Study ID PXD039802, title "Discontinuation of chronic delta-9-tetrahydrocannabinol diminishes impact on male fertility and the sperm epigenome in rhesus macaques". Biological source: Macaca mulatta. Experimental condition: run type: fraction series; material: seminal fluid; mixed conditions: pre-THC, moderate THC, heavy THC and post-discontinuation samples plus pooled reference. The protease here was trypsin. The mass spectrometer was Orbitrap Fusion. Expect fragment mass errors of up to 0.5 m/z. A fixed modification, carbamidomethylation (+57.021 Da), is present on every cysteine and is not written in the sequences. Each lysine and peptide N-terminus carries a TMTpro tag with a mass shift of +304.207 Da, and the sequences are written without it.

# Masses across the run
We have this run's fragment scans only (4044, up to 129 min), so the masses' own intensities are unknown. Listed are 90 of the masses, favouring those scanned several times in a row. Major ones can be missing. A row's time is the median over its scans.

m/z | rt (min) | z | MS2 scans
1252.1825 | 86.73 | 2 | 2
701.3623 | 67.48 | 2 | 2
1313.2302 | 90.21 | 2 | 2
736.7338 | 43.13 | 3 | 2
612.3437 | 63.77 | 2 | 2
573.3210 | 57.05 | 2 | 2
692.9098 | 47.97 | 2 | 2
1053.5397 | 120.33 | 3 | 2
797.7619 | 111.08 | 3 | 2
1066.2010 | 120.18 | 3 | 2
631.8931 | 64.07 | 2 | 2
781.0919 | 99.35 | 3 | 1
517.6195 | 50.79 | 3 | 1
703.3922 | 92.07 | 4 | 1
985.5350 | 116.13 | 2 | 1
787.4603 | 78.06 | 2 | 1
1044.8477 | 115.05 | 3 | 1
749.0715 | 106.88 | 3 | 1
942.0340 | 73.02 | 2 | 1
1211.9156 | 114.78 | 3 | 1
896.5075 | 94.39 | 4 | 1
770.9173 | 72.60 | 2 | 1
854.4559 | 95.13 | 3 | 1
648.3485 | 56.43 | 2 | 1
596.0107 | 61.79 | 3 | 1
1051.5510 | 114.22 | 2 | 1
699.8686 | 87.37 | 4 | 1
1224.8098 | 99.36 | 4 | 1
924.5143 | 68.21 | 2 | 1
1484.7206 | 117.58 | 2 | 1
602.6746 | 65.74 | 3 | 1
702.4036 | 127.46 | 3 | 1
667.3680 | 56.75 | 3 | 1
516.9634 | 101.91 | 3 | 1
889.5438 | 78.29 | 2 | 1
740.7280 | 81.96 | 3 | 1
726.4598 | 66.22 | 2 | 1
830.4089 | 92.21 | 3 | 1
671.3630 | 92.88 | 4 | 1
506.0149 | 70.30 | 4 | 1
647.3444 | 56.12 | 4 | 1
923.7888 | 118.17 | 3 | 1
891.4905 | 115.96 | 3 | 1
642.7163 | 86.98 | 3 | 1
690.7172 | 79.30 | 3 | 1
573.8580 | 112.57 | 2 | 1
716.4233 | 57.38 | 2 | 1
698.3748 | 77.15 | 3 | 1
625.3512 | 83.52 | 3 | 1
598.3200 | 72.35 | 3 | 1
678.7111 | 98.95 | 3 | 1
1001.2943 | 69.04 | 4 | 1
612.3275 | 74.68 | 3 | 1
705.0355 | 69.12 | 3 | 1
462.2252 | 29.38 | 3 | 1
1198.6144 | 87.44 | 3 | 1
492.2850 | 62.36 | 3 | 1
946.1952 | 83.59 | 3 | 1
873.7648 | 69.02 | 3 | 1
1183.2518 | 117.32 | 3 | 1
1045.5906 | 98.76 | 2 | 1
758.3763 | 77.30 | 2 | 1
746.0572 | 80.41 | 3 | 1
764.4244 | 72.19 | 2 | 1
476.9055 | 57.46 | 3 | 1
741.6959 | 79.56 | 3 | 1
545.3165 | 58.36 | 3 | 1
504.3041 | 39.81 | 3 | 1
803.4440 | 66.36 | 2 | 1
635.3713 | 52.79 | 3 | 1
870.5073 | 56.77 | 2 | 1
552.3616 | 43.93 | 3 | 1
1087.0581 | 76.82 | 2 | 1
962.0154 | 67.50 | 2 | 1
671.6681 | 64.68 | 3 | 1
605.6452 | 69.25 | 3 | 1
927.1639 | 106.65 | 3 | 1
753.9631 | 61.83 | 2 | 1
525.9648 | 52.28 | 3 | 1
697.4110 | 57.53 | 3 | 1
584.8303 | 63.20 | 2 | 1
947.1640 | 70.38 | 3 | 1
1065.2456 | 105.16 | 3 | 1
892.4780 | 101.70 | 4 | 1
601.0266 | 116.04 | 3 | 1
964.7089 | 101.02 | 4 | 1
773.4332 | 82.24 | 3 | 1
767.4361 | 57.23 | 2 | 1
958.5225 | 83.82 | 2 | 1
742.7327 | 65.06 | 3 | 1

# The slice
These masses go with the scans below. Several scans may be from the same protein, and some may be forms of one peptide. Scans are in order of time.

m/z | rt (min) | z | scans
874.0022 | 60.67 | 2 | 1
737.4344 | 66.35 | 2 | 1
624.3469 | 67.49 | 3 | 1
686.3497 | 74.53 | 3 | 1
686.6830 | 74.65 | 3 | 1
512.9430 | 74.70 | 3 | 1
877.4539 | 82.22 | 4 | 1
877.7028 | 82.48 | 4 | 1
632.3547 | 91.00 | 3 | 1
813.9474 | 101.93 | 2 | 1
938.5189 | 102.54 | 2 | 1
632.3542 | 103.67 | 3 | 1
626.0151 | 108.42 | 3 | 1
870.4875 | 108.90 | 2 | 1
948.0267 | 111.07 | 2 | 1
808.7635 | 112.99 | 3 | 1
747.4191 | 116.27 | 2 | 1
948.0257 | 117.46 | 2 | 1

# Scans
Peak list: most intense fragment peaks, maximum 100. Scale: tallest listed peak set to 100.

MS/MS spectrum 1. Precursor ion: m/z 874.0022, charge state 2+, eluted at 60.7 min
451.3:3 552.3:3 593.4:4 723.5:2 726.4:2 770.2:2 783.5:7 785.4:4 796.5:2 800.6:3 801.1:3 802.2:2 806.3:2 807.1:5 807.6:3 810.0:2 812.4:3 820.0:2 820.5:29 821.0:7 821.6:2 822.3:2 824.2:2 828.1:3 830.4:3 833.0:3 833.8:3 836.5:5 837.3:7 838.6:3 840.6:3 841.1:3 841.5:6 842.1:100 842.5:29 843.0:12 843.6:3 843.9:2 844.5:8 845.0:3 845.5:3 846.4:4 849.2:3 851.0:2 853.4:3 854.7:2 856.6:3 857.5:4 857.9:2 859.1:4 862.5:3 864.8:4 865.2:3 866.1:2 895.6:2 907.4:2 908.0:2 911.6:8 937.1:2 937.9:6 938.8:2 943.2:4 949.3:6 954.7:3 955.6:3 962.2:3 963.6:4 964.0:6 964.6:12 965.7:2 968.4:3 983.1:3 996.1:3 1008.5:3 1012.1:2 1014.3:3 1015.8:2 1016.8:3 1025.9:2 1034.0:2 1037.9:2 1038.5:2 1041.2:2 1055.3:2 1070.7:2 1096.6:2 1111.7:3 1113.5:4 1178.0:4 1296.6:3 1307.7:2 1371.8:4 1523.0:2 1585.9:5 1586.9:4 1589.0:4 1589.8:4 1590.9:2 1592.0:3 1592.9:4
Leading candidate: AM[Oxidation]LSLGAGSSTK (prob. 90%)
Ion assignments: y1 at 451.3, y2 at 552.3, y4 at 726.4, y5 at 783.5, y7 at 911.6, y9 at 1111.7, y11 at 1371.8, b4 at 723.5, b7 at 964.6, b11 at 1296.6, b7 iso1 at 965.7

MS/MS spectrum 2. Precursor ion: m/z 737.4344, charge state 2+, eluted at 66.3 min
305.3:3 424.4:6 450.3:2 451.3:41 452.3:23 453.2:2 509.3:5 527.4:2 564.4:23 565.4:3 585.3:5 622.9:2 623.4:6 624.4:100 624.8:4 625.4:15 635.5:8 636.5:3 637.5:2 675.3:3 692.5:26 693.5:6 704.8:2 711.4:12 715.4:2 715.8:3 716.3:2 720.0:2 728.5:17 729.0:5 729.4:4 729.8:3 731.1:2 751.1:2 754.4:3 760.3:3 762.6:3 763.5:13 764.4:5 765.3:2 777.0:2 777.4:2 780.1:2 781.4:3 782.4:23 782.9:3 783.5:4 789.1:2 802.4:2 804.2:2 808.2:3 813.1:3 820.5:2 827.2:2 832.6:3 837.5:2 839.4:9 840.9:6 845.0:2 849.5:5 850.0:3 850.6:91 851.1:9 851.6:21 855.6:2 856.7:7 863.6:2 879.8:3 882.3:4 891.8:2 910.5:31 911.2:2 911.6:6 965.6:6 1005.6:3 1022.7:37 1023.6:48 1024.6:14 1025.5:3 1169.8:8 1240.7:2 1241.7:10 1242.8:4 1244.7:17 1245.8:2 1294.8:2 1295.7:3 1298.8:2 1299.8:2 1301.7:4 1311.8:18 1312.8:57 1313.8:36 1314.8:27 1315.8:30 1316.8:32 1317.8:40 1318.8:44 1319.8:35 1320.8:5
Leading candidate: FGDSAGALK (prob. 99%)
Ion assignments: y1 at 451.3, y2 at 564.4, y3 at 635.5, y4 at 692.5, y5 at 763.5, y6 at 850.6, y7 at 965.6, y8 at 1022.7, b1 at 452.3, b2 at 509.3, b3 at 624.4, b4 at 711.4, b5 at 782.4, b6 at 839.4, b7 at 910.5, b8 at 1023.6, y6-H2O at 832.6, a1 at 424.4, prec-H2O++ at 728.5, b1 iso1 at 453.2, y2 iso1 at 565.4, y3 iso1 at 636.5, b8 iso1 at 1024.6

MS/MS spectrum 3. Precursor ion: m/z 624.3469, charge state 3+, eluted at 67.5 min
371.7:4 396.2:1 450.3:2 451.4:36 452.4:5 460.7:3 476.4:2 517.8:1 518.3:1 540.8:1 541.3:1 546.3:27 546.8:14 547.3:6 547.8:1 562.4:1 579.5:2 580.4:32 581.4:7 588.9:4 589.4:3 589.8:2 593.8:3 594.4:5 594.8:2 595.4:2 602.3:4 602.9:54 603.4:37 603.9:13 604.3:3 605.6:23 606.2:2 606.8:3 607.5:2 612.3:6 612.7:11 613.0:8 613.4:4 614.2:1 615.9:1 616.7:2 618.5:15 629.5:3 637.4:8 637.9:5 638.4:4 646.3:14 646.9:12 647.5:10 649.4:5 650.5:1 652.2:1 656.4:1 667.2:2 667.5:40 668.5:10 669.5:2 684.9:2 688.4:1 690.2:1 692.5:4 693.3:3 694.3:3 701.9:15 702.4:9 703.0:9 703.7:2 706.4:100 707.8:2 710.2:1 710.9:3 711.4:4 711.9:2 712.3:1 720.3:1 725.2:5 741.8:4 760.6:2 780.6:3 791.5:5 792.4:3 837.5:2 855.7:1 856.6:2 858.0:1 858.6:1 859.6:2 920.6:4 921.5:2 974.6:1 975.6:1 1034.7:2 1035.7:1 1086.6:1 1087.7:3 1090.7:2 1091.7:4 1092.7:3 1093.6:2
Leading candidate: MQQVENGLSEK (prob. 99%)
Ion assignments: y1 at 451.4, y2 at 580.4, y3 at 667.5, y4 at 780.6, b3 at 692.5, b4 at 791.5, b5 at 920.6, b7 at 1091.7, b8++ at 602.9, b9++ at 646.3, y3-H2O at 649.4, b10-H2O++ at 701.9, b7++ or b2-H2O at 546.3, prec-H2O+++ at 618.5, y1 iso1 at 452.4, y2 iso1 at 581.4, y3-H2O iso1 at 650.5, y3 iso1 at 668.5, b4 iso1 at 792.4, b5 iso1 at 921.5, b7 iso1 at 1092.7

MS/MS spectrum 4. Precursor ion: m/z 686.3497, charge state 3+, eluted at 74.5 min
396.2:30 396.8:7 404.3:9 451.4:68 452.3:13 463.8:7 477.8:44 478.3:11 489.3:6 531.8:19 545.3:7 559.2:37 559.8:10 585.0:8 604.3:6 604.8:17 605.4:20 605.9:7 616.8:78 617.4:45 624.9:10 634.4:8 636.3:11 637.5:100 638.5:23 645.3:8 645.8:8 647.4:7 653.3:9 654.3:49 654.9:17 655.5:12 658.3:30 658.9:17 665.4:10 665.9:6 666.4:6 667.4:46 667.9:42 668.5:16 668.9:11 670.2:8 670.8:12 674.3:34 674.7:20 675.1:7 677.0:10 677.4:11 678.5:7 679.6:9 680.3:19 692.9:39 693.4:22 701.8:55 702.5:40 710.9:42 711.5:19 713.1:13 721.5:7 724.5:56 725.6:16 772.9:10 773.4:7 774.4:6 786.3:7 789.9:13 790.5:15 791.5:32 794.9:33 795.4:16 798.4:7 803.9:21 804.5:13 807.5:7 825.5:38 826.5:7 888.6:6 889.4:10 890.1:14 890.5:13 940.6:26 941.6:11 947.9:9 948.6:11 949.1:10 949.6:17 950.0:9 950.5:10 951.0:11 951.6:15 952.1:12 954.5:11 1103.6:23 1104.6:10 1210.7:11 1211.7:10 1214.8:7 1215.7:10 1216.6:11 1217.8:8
Leading candidate: FSDHYYDTSWK (prob. 99%)
Ion assignments: y1 at 451.4, y2 at 637.5, y3 at 724.5, y4 at 825.5, y5 at 940.6, y6 at 1103.6, y8++ at 702.5, b3 at 654.3, b4 at 791.5, b4++ at 396.2, b5 at 954.5, b5++ at 477.8, b6++ at 559.2, b7++ at 616.8, b8++ at 667.4, b9++ at 710.9, y4-H2O at 807.5, b3-H2O at 636.3, b4-H2O at 773.4, y2 iso1 at 638.5, y3 iso1 at 725.6, y4 iso1 at 826.5, y5 iso1 at 941.6, y6 iso1 at 1104.6

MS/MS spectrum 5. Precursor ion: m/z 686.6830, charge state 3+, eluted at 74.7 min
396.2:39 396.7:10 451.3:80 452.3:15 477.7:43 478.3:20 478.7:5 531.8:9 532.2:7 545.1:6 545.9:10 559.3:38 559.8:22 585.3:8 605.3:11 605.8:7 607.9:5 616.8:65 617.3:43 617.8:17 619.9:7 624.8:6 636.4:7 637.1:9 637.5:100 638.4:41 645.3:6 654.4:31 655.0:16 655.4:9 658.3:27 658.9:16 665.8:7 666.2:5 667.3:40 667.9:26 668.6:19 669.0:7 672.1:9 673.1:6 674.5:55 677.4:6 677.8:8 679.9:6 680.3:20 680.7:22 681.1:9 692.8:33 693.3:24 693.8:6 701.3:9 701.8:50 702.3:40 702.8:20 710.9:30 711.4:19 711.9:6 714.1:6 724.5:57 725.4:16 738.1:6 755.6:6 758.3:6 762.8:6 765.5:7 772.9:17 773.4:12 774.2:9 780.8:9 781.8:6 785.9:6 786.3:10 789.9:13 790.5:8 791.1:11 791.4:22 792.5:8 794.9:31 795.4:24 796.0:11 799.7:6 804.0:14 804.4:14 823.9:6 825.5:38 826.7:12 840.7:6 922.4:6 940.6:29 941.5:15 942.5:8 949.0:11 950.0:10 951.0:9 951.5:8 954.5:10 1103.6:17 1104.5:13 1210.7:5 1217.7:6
Leading candidate: FSDHYYDTSWK selected as M+1 (prob. 99%)
Ion assignments: y1 at 451.3, y2 at 637.5, y3 at 724.5, y4 at 825.5, y5 at 940.6, y6 at 1103.6, y8++ at 702.3, b3 at 654.4, b4 at 791.4, b4++ at 396.2, b5 at 954.5, b5++ at 477.7, b6++ at 559.3, b7++ at 616.8, b8++ at 667.3, b9++ at 710.9, b3-H2O at 636.4, b4-H2O at 773.4, b8-H2O++ at 658.3, prec-H2O+++ at 680.7, y2 iso1 at 638.4, y3 iso1 at 725.4, b4 iso1 at 792.5, y4 iso1 at 826.7, y5 iso1 at 941.5, y6 iso1 at 1104.5

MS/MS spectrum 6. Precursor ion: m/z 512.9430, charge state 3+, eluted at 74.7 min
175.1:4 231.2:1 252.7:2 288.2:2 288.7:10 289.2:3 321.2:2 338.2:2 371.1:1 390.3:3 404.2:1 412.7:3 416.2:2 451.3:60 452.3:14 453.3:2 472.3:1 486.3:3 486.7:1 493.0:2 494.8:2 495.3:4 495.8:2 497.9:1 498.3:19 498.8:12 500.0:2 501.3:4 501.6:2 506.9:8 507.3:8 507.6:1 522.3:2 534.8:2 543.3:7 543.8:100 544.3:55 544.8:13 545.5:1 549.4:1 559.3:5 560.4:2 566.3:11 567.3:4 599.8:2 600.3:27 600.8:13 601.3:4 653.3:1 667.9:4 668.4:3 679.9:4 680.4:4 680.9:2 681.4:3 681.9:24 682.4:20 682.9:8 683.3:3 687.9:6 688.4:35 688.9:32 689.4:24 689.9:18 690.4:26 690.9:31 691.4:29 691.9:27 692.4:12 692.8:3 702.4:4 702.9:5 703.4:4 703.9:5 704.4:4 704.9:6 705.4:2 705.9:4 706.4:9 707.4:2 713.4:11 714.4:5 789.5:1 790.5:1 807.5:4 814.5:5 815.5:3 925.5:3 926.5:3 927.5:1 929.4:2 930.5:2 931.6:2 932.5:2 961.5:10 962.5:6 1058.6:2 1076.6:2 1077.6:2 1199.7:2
Leading candidate: RDFTFDLYR (prob. 99%)
Ion assignments: y1 at 175.1, y3 at 451.3, y4 at 566.3, y5 at 713.4, y6 at 814.5, y7 at 961.5, b2++ at 288.7, b4++ at 412.7, b5++ at 486.3, b6++ at 543.8, b7++ at 600.3, b8++ at 681.9, b2-NH3 at 559.3, b3-NH3 at 706.4, prec-H2O+++ at 506.9, y3 iso1 at 452.3, y4 iso1 at 567.3, b3-NH3 iso1 at 707.4, y5 iso1 at 714.4, y6 iso1 at 815.5, y7 iso1 at 962.5

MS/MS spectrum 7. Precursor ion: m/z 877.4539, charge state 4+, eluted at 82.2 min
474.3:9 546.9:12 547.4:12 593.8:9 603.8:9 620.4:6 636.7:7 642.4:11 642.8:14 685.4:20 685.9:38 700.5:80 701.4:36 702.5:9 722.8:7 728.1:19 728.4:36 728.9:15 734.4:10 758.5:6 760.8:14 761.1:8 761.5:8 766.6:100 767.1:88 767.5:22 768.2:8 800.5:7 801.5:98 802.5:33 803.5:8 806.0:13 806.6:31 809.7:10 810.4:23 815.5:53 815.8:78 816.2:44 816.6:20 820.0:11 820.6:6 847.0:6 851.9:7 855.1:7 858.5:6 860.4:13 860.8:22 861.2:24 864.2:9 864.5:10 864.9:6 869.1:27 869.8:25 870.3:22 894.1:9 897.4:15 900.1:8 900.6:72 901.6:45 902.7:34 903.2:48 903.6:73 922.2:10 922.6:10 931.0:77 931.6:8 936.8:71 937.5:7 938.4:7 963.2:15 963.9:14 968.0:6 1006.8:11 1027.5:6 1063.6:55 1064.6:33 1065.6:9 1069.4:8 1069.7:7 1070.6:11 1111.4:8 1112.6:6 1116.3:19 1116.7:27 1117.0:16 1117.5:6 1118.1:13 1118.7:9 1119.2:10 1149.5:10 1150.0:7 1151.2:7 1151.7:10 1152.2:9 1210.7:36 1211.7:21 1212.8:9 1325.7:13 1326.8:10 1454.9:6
Leading candidate: WETSFNHKGTQEQDFYVTPETVVR (prob. 99%)
Ion assignments: y4 at 474.3, y6 at 700.5, y7 at 801.5, y8 at 900.6, y9 at 1063.6, y10 at 1210.7, y11 at 1325.7, y17++ at 1151.2, b2 at 620.4, b6 at 1069.7, b7++ at 603.8, b8++ at 820.0, b12++ at 1027.5, b13+++ at 728.4, b14++ at 1149.5, b14+++ at 766.6, b15+++ at 815.8, b17+++ at 903.2, b18+++ at 936.8, y14-H2O++ at 847.0, b5-H2O at 937.5, y6 iso1 at 701.4, y7 iso1 at 802.5, y8 iso1 at 901.6, y9 iso1 at 1064.6, y10 iso1 at 1211.7, y11 iso1 at 1326.8

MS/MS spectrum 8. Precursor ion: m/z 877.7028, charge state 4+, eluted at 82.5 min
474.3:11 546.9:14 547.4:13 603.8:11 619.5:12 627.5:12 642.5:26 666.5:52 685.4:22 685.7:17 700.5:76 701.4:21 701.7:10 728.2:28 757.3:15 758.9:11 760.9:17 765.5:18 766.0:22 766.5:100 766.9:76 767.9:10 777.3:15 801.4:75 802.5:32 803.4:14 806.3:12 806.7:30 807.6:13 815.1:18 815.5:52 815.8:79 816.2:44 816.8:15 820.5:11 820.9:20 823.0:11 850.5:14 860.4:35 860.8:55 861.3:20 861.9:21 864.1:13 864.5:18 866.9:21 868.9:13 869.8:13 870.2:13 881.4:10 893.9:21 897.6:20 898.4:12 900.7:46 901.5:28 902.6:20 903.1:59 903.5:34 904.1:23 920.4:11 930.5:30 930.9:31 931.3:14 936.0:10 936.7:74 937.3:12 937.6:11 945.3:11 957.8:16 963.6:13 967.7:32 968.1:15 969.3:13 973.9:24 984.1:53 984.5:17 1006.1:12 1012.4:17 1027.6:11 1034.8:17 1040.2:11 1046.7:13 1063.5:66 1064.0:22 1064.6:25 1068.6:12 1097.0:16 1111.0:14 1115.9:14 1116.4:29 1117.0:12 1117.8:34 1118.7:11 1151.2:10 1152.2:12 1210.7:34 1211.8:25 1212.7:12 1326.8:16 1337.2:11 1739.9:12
Leading candidate: WETSFNHKGTQEQDFYVTPETVVR selected as M+1 (prob. 45%); WETSFN[Deamidated]HKGTQEQDFYVTPETVVR (prob. 40%)
Ion assignments under the best match: y4 at 474.3, y6 at 700.5, y7 at 801.4, y8 at 900.7, y9 at 1063.5, y10 at 1210.7, y17++ at 1151.2, b7++ at 603.8, b12++ at 1027.6, b14+++ at 766.5, b15+++ at 815.8, b17+++ at 903.1, b18+++ at 936.7, y6 iso1 at 701.4, y7 iso1 at 802.5, y8 iso1 at 901.5, y10 iso1 at 1211.8

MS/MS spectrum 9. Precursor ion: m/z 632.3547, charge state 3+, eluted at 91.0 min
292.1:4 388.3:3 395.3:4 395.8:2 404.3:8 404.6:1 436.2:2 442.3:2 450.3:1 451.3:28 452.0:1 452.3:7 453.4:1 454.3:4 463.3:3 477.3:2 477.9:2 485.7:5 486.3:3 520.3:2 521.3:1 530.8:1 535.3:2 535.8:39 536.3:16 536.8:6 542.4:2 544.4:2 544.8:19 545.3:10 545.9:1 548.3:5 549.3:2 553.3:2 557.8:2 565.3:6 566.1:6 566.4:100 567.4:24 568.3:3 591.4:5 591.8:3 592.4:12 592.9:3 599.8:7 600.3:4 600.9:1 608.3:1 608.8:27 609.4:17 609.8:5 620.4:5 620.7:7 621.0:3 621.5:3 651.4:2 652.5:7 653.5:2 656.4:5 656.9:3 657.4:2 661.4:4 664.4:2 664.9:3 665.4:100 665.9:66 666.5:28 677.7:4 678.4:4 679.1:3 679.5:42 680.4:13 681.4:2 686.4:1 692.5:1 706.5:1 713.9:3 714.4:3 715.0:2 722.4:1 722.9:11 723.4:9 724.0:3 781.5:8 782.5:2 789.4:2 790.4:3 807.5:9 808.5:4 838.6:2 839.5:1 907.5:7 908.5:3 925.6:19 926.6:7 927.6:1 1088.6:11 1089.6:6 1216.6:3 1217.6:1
Leading candidate: FSIEGSYQLDK (prob. 99%)
Ion assignments: y1 at 451.3, y2 at 566.4, y3 at 679.5, y4 at 807.5, y4++ at 404.3, y9++ at 679.1, b3 at 652.5, b4 at 781.5, b5 at 838.6, b6 at 925.6, b6++ at 463.3, b7 at 1088.6, b7++ at 544.8, b8 at 1216.6, b8++ at 608.8, b9++ at 665.4, y3-H2O at 661.4, b6-H2O at 907.5, b7-H2O++ at 535.8, y2 iso1 at 567.4, b3 iso1 at 653.5, y3 iso1 at 680.4, b4 iso1 at 782.5, y4 iso1 at 808.5, b5 iso1 at 839.5, b6-H2O iso1 at 908.5, b6 iso1 at 926.6, b7 iso1 at 1089.6, b8 iso1 at 1217.6

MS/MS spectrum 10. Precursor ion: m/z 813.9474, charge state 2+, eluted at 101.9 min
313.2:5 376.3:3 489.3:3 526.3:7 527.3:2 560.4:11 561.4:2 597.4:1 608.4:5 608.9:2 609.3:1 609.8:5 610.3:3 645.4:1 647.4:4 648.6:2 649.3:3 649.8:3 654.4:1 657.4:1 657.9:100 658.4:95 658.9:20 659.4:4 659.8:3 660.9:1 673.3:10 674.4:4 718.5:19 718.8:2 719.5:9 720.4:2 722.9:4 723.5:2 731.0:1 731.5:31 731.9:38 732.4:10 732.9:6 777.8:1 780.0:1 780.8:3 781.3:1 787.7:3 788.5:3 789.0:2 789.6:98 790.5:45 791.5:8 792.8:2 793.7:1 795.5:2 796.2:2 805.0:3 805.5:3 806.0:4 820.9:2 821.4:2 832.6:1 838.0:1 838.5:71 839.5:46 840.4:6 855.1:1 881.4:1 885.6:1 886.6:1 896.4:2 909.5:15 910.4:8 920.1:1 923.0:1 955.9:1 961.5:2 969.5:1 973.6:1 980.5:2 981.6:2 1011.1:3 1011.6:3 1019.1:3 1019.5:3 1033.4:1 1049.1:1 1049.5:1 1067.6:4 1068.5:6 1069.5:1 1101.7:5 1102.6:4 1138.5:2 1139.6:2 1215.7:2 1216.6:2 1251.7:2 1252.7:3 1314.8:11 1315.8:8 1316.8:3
Leading candidate: ALASAAPSQNVFF (prob. 99%)
Ion assignments: y2 at 313.2, y4 at 526.3, y7 at 838.5, y8 at 909.5, y9 at 980.5, y10 at 1067.6, b1 at 376.3, b2 at 489.3, b3 at 560.4, b4 at 647.4, b5 at 718.5, b6 at 789.6, b9 at 1101.7, b11 at 1314.8, y7-NH3 at 821.4, prec-H2O++ at 805.0, y4 iso1 at 527.3, b3 iso1 at 561.4, b6 iso1 at 790.5, y7 iso1 at 839.5, y8 iso1 at 910.4, b9 iso1 at 1102.6, b11 iso1 at 1315.8

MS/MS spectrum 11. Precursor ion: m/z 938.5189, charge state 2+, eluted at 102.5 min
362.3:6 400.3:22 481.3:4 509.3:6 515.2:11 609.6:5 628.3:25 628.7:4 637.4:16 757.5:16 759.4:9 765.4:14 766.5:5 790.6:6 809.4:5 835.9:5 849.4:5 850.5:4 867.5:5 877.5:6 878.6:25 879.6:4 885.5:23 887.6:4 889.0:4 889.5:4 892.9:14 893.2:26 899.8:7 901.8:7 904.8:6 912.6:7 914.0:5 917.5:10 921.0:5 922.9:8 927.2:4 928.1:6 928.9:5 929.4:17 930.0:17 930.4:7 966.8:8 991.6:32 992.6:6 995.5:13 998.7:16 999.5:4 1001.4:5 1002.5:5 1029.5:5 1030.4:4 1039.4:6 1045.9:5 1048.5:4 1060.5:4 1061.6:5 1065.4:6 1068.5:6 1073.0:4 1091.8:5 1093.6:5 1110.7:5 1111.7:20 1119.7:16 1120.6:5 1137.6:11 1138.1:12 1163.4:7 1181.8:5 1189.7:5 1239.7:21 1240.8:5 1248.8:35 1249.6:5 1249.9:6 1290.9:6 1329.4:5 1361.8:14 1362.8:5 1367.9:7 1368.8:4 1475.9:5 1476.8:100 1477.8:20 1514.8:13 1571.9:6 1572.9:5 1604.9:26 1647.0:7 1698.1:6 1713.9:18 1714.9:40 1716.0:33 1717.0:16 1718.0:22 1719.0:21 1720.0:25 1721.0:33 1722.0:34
Leading candidate: GFQQLLQELN[Deamidated]QPR (prob. 95%)
Ion assignments: y3 at 400.3, y4 at 515.2, y5 at 628.3, y6 at 757.5, y7 at 885.5, y8 at 998.7, y9 at 1111.7, y10 at 1239.7, y11 at 1367.9, y12 at 1514.8, b1 at 362.3, b2 at 509.3, b3 at 637.4, b4 at 765.4, b5 at 878.6, b6 at 991.6, b7 at 1119.7, b8 at 1248.8, b9 at 1361.8, b10 at 1476.8, b11 at 1604.9, y7-H2O at 867.5, y9-H2O at 1093.6, a2 at 481.3, prec-H2O++ at 929.4, b4 iso1 at 766.5, b5 iso1 at 879.6, b6 iso1 at 992.6, b7 iso1 at 1120.6, y10 iso1 at 1240.8, b9 iso1 at 1362.8, y11 iso1 at 1368.8, b10 iso1 at 1477.8

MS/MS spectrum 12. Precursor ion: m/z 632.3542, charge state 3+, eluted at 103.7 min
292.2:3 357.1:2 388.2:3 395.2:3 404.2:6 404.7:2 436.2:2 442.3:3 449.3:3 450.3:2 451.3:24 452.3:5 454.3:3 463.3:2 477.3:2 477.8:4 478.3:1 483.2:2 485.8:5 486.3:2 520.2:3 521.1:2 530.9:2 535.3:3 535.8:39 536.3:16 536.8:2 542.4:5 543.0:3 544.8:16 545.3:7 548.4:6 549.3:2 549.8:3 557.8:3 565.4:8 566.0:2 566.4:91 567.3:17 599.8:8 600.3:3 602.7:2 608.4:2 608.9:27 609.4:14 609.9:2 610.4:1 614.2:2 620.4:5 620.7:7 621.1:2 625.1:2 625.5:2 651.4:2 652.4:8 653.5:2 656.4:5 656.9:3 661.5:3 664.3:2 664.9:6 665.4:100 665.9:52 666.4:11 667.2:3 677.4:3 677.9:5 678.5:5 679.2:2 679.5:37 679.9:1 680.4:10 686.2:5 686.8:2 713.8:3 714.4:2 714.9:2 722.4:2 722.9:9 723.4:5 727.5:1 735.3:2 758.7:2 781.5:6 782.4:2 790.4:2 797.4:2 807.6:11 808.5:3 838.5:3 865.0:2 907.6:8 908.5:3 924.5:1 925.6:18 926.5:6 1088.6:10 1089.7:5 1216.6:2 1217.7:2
Same precursor as scan 9, but 13 min later. The peaks in common include scan 9's b7++, b8, b8++, b9++, y1, y2, y3 and y4.
Leading candidate: FSIEGSYQLDK (prob. 99%)
Ion assignments: y1 at 451.3, y2 at 566.4, y3 at 679.5, y4 at 807.6, y5++ at 485.8, y7++ at 557.8, b3 at 652.4, b4 at 781.5, b5 at 838.5, b6 at 925.6, b6++ at 463.3, b7 at 1088.6, b7++ at 544.8, b8 at 1216.6, b8++ at 608.9, b9++ at 665.4, y2-H2O at 548.4, y3-H2O at 661.5, b7-H2O++ at 535.8, b10++ or y10++ at 722.9, y2-H2O iso1 at 549.3, y2 iso1 at 567.3, b3 iso1 at 653.5, b4 iso1 at 782.4, y4 iso1 at 808.5, b6 iso1 at 926.5, b7 iso1 at 1089.7, b8 iso1 at 1217.7

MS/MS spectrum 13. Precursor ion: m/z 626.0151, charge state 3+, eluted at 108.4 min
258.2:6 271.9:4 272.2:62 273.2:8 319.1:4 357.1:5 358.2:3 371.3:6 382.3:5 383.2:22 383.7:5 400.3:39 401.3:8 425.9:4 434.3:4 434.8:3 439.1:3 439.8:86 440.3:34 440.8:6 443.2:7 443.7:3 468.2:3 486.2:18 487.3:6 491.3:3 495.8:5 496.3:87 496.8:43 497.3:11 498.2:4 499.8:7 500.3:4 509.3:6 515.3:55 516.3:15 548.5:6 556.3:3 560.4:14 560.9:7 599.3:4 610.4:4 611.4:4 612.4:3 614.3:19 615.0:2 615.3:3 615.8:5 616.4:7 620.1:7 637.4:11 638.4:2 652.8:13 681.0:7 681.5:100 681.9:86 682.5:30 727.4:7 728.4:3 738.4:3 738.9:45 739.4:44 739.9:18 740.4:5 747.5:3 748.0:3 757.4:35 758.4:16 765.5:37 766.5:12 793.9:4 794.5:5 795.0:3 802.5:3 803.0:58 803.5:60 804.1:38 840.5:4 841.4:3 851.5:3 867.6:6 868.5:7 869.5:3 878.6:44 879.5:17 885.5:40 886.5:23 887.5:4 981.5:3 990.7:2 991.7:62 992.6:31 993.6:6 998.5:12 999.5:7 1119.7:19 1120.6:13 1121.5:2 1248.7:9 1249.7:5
Same neutral mass as scan 11, at another charge, but 6 min later. Recurring here: scan 11's b6, b7, b8, y3, y4, y6, y7 and y8.
Leading candidate: GFQQLLQELN[Deamidated]QPR (prob. 95%)
Ion assignments: y2 at 272.2, y3 at 400.3, y4 at 515.3, y6 at 757.4, y7 at 885.5, y7++ at 443.2, y8 at 998.5, y8++ at 499.8, y9++ at 556.3, b2 at 509.3, b3 at 637.4, b4 at 765.5, b5 at 878.6, b6 at 991.7, b6++ at 496.3, b7 at 1119.7, b7++ at 560.4, b8 at 1248.7, b9++ at 681.5, b10++ at 738.9, b11++ at 803.0, b12++ at 851.5, y3-H2O at 382.3, y5-H2O at 610.4, b4-H2O at 747.5, y3-NH3 or b4++ at 383.2, y3 iso1 at 401.3, y4 iso1 at 516.3, b3 iso1 at 638.4, y6 iso1 at 758.4, b4 iso1 at 766.5, b5 iso1 at 879.5, y7 iso1 at 886.5, b6 iso1 at 992.6, y8 iso1 at 999.5, b7 iso1 at 1120.6, b8 iso1 at 1249.7

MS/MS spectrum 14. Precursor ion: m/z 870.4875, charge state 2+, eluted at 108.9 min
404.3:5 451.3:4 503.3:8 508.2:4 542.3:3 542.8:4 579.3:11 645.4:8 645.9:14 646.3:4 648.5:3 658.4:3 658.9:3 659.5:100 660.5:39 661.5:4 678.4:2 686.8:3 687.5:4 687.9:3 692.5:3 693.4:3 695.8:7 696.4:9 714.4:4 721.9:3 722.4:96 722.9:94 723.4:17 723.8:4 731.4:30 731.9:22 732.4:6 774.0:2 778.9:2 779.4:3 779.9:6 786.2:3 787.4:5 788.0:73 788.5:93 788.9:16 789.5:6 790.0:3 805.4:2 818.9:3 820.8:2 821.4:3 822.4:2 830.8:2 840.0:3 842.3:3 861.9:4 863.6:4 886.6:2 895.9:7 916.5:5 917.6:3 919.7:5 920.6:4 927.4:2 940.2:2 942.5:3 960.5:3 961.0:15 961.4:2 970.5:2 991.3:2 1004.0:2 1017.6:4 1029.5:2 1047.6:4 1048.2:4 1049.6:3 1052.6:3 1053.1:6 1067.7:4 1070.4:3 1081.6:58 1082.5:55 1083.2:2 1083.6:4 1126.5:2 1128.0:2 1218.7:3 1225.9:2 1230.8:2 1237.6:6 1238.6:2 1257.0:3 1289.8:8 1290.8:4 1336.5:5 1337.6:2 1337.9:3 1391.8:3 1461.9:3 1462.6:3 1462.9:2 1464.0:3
Leading candidate: VVGVPYQGNATALF (prob. 99%)
Ion assignments: y4 at 451.3, y7 at 693.4, y8 at 821.4, y10 at 1081.6, y12 at 1237.6, b1 at 404.3, b2 at 503.3, b4 at 659.5, b6 at 919.7, b7 at 1047.6, b9 at 1218.7, b10 at 1289.8, b12 at 1461.9, b4 iso1 at 660.5, b6 iso1 at 920.6, y12 iso1 at 1238.6, b10 iso1 at 1290.8

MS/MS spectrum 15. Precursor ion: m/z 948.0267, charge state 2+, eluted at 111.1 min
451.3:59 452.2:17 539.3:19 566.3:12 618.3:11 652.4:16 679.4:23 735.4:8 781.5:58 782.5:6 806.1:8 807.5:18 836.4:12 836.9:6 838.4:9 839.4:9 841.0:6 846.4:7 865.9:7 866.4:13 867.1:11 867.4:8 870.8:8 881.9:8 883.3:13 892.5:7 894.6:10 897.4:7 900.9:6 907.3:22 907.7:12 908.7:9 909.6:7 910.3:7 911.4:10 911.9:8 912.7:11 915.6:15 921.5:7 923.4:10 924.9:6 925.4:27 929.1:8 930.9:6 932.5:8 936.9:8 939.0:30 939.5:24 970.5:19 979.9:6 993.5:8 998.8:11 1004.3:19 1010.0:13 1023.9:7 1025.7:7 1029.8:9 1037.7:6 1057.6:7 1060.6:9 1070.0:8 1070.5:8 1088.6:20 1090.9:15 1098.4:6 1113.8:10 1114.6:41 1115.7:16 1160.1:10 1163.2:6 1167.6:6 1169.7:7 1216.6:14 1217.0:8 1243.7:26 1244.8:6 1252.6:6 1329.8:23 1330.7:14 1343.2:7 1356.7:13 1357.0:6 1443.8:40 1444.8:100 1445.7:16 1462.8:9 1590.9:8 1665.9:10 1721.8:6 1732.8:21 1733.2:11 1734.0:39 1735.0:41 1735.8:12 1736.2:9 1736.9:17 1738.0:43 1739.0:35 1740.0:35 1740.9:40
The same neutral mass as scan 12, in a different charge state, but 7 min later. Shared peaks include scan 12's b5, b6, b7, b8, y1, y2, y3 and y4.
Leading candidate: FSIEGSYQLDK (prob. 99%)
Ion assignments: y1 at 451.3, y2 at 566.3, y3 at 679.4, y4 at 807.5, y5 at 970.5, y6 at 1057.6, y7 at 1114.6, y8 at 1243.7, y9 at 1356.7, y10 at 1443.8, b2 at 539.3, b3 at 652.4, b4 at 781.5, b5 at 838.4, b6 at 925.4, b7 at 1088.6, b8 at 1216.6, b9 at 1329.8, b10 at 1444.8, b7-H2O at 1070.5, a6 at 897.4, prec-H2O++ at 939.0, b4 iso1 at 782.5, y7 iso1 at 1115.7, y8 iso1 at 1244.8, b9 iso1 at 1330.7, b10 iso1 at 1445.7

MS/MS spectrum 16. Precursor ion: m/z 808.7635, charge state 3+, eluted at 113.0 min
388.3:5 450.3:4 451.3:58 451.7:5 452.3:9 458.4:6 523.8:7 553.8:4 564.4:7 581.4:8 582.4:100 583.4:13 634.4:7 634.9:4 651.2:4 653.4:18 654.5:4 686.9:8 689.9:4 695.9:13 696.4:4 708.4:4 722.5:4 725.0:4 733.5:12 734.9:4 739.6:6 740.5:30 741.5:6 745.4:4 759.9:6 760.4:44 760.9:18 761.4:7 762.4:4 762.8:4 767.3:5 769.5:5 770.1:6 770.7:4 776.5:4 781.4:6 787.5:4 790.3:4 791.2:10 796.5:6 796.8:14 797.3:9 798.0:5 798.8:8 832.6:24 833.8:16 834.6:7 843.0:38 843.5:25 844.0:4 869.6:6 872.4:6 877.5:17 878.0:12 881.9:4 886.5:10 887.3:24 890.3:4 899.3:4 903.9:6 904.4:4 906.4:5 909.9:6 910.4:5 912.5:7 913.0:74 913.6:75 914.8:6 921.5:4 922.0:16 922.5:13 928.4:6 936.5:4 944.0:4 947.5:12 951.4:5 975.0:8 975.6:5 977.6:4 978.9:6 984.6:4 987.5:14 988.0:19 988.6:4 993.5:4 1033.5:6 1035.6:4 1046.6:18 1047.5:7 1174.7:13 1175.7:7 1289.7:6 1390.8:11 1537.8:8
Leading candidate: TDLVVDVQDTFM[Oxidation]SAMK (prob. 99%)
Ion assignments: y1 at 451.3, y2 at 582.4, y3 at 653.4, y4 at 740.5, y9++ at 689.9, y10++ at 739.6, y11++ at 796.8, b3 at 634.4, b4 at 733.5, b5 at 832.6, b6 at 947.5, b7 at 1046.6, b8 at 1174.7, b9 at 1289.7, b10 at 1390.8, b10++ at 695.9, b11 at 1537.8, b11++ at 769.5, b12++ at 843.0, b13++ at 886.5, b14++ at 922.0, b15++ at 987.5, y2-H2O at 564.4, y4-H2O at 722.5, b10-H2O++ at 686.9, b11-H2O++ at 760.4, b13-H2O++ at 877.5, b14-H2O++ at 913.0, y2 iso1 at 583.4, y3 iso1 at 654.5, y4 iso1 at 741.5, b7 iso1 at 1047.5, b8 iso1 at 1175.7

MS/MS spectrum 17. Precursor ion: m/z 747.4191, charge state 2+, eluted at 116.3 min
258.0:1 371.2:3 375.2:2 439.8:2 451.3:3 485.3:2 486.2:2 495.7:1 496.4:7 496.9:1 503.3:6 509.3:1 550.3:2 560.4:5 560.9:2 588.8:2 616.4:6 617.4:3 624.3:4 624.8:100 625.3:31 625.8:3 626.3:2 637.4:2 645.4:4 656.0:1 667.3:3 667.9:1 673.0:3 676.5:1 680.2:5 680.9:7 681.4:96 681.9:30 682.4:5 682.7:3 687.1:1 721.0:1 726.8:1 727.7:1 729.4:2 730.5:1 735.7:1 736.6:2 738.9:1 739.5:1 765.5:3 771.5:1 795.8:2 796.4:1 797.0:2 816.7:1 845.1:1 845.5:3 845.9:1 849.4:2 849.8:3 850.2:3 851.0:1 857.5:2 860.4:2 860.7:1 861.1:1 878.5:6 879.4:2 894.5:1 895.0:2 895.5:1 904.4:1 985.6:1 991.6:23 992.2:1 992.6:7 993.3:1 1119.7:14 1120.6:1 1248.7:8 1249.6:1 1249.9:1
Compared with scan 11, this peptide measures about 382.20 Da lighter. Recurring here: that scan's b3, b4, b5, b6, b7 and b8. Moved by the same mass: that scan's y7 to 503.3 (y4 here), y8 to 616.4 (y5 here), y9 to 729.4 (y6 here).
Leading candidate: GFQQLLQELN (prob. 90%)
Ion assignments: y4 at 503.3, y5 at 616.4, y6 at 729.4, b3 at 637.4, b4 at 765.5, b5 at 878.5, b6 at 991.6, b7 at 1119.7, b8 at 1248.7, y4-H2O at 485.3, y5 iso1 at 617.4, y6 iso1 at 730.5, b5 iso1 at 879.4, b7 iso1 at 1120.6, b8 iso1 at 1249.6

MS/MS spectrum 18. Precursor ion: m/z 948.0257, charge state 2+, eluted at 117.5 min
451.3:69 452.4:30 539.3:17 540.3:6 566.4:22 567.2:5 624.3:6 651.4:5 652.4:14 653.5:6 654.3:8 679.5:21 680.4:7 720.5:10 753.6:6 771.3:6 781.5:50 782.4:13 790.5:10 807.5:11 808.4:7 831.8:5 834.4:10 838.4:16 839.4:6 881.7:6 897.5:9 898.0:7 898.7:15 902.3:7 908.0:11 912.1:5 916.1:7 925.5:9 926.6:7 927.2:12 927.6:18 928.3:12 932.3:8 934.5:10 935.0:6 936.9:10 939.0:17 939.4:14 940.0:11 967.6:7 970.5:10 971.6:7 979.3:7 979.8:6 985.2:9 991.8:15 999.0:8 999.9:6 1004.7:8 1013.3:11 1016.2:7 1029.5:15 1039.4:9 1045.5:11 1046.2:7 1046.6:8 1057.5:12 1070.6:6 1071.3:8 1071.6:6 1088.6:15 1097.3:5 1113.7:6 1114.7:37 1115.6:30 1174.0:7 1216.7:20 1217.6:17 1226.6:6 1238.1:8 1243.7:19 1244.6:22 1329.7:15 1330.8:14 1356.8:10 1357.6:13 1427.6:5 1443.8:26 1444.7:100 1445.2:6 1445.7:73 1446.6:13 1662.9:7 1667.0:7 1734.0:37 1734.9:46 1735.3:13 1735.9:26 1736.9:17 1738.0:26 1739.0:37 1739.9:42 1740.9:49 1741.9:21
The same precursor as scan 15, but 6 min later. The peaks in common include that scan's y3, y4, y5, y6, y7, y8, y9 and y10.
Leading candidate: FSIEGSYQLDK (prob. 99%)
Ion assignments: y1 at 451.3, y2 at 566.4, y3 at 679.5, y4 at 807.5, y5 at 970.5, y6 at 1057.5, y7 at 1114.7, y8 at 1243.7, y9 at 1356.8, y10 at 1443.8, b2 at 539.3, b3 at 652.4, b4 at 781.5, b5 at 838.4, b6 at 925.5, b7 at 1088.6, b8 at 1216.7, b9 at 1329.7, b10 at 1444.7, y4-NH3 at 790.5, y8-NH3 at 1226.6, b7-H2O at 1070.6, a3 at 624.3, a4 at 753.6, a6 at 897.5, prec-H2O++ at 939.0, b2 iso1 at 540.3, y2 iso1 at 567.2, b3 iso1 at 653.5, y3 iso1 at 680.4, b4 iso1 at 782.4, y4 iso1 at 808.4, b5 iso1 at 839.4, y5 iso1 at 971.6, y7 iso1 at 1115.6, b8 iso1 at 1217.6, b9 iso1 at 1330.8

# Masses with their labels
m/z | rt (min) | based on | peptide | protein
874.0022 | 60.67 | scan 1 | AM[Oxidation]LSLGAGSSTK | SERPINA5
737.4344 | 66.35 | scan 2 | FGDSAGALK | SERPINA5
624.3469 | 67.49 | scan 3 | MQQVENGLSEK | SERPINA5
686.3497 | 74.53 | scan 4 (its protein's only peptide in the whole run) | FSDHYYDTSWK | alpha-N-acetylgalactosaminide alpha-2,6-sialyltransferase (G7NGY5) (rests on one peptide)
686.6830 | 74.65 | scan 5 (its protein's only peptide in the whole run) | FSDHYYDTSWK selected as M+1 | alpha-N-acetylgalactosaminide alpha-2,6-sialyltransferase (G7NGY5) (rests on one peptide)
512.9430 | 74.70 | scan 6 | RDFTFDLYR | SERPINA5
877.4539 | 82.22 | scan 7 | WETSFNHKGTQEQDFYVTPETVVR | SERPINA5
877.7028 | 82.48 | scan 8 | WETSFNHKGTQEQDFYVTPETVVR selected as M+1 (modification uncertain) | SERPINA5
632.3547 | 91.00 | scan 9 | FSIEGSYQLDK | SERPINA5
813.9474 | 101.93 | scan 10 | ALASAAPSQNVFF | SERPINA5
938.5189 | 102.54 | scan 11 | GFQQLLQELN[Deamidated]QPR | SERPINA5
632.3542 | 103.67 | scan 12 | FSIEGSYQLDK | SERPINA5
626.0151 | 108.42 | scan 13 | GFQQLLQELN[Deamidated]QPR | SERPINA5
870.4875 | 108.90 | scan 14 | VVGVPYQGNATALF | SERPINA5
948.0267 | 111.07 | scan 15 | FSIEGSYQLDK | SERPINA5
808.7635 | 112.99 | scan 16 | TDLVVDVQDTFM[Oxidation]SAMK | SERPINA5
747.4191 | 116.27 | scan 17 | GFQQLLQELN | SERPINA5
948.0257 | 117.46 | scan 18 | FSIEGSYQLDK | SERPINA5

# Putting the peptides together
- Scans 1, 2, 3, 6, 7, 8, 9, 10, 11, 12, 13, 14, 15, 16, 17 and 18: 11 peptides of Serpin family A member 5 (SERPINA5, A0A5F8AF89). These scans cover residues 149-170, 180-191, 213-225, 238-253, 265-273, 312-335, 357-370, 378-388 and 409-419 of its 1039 residues.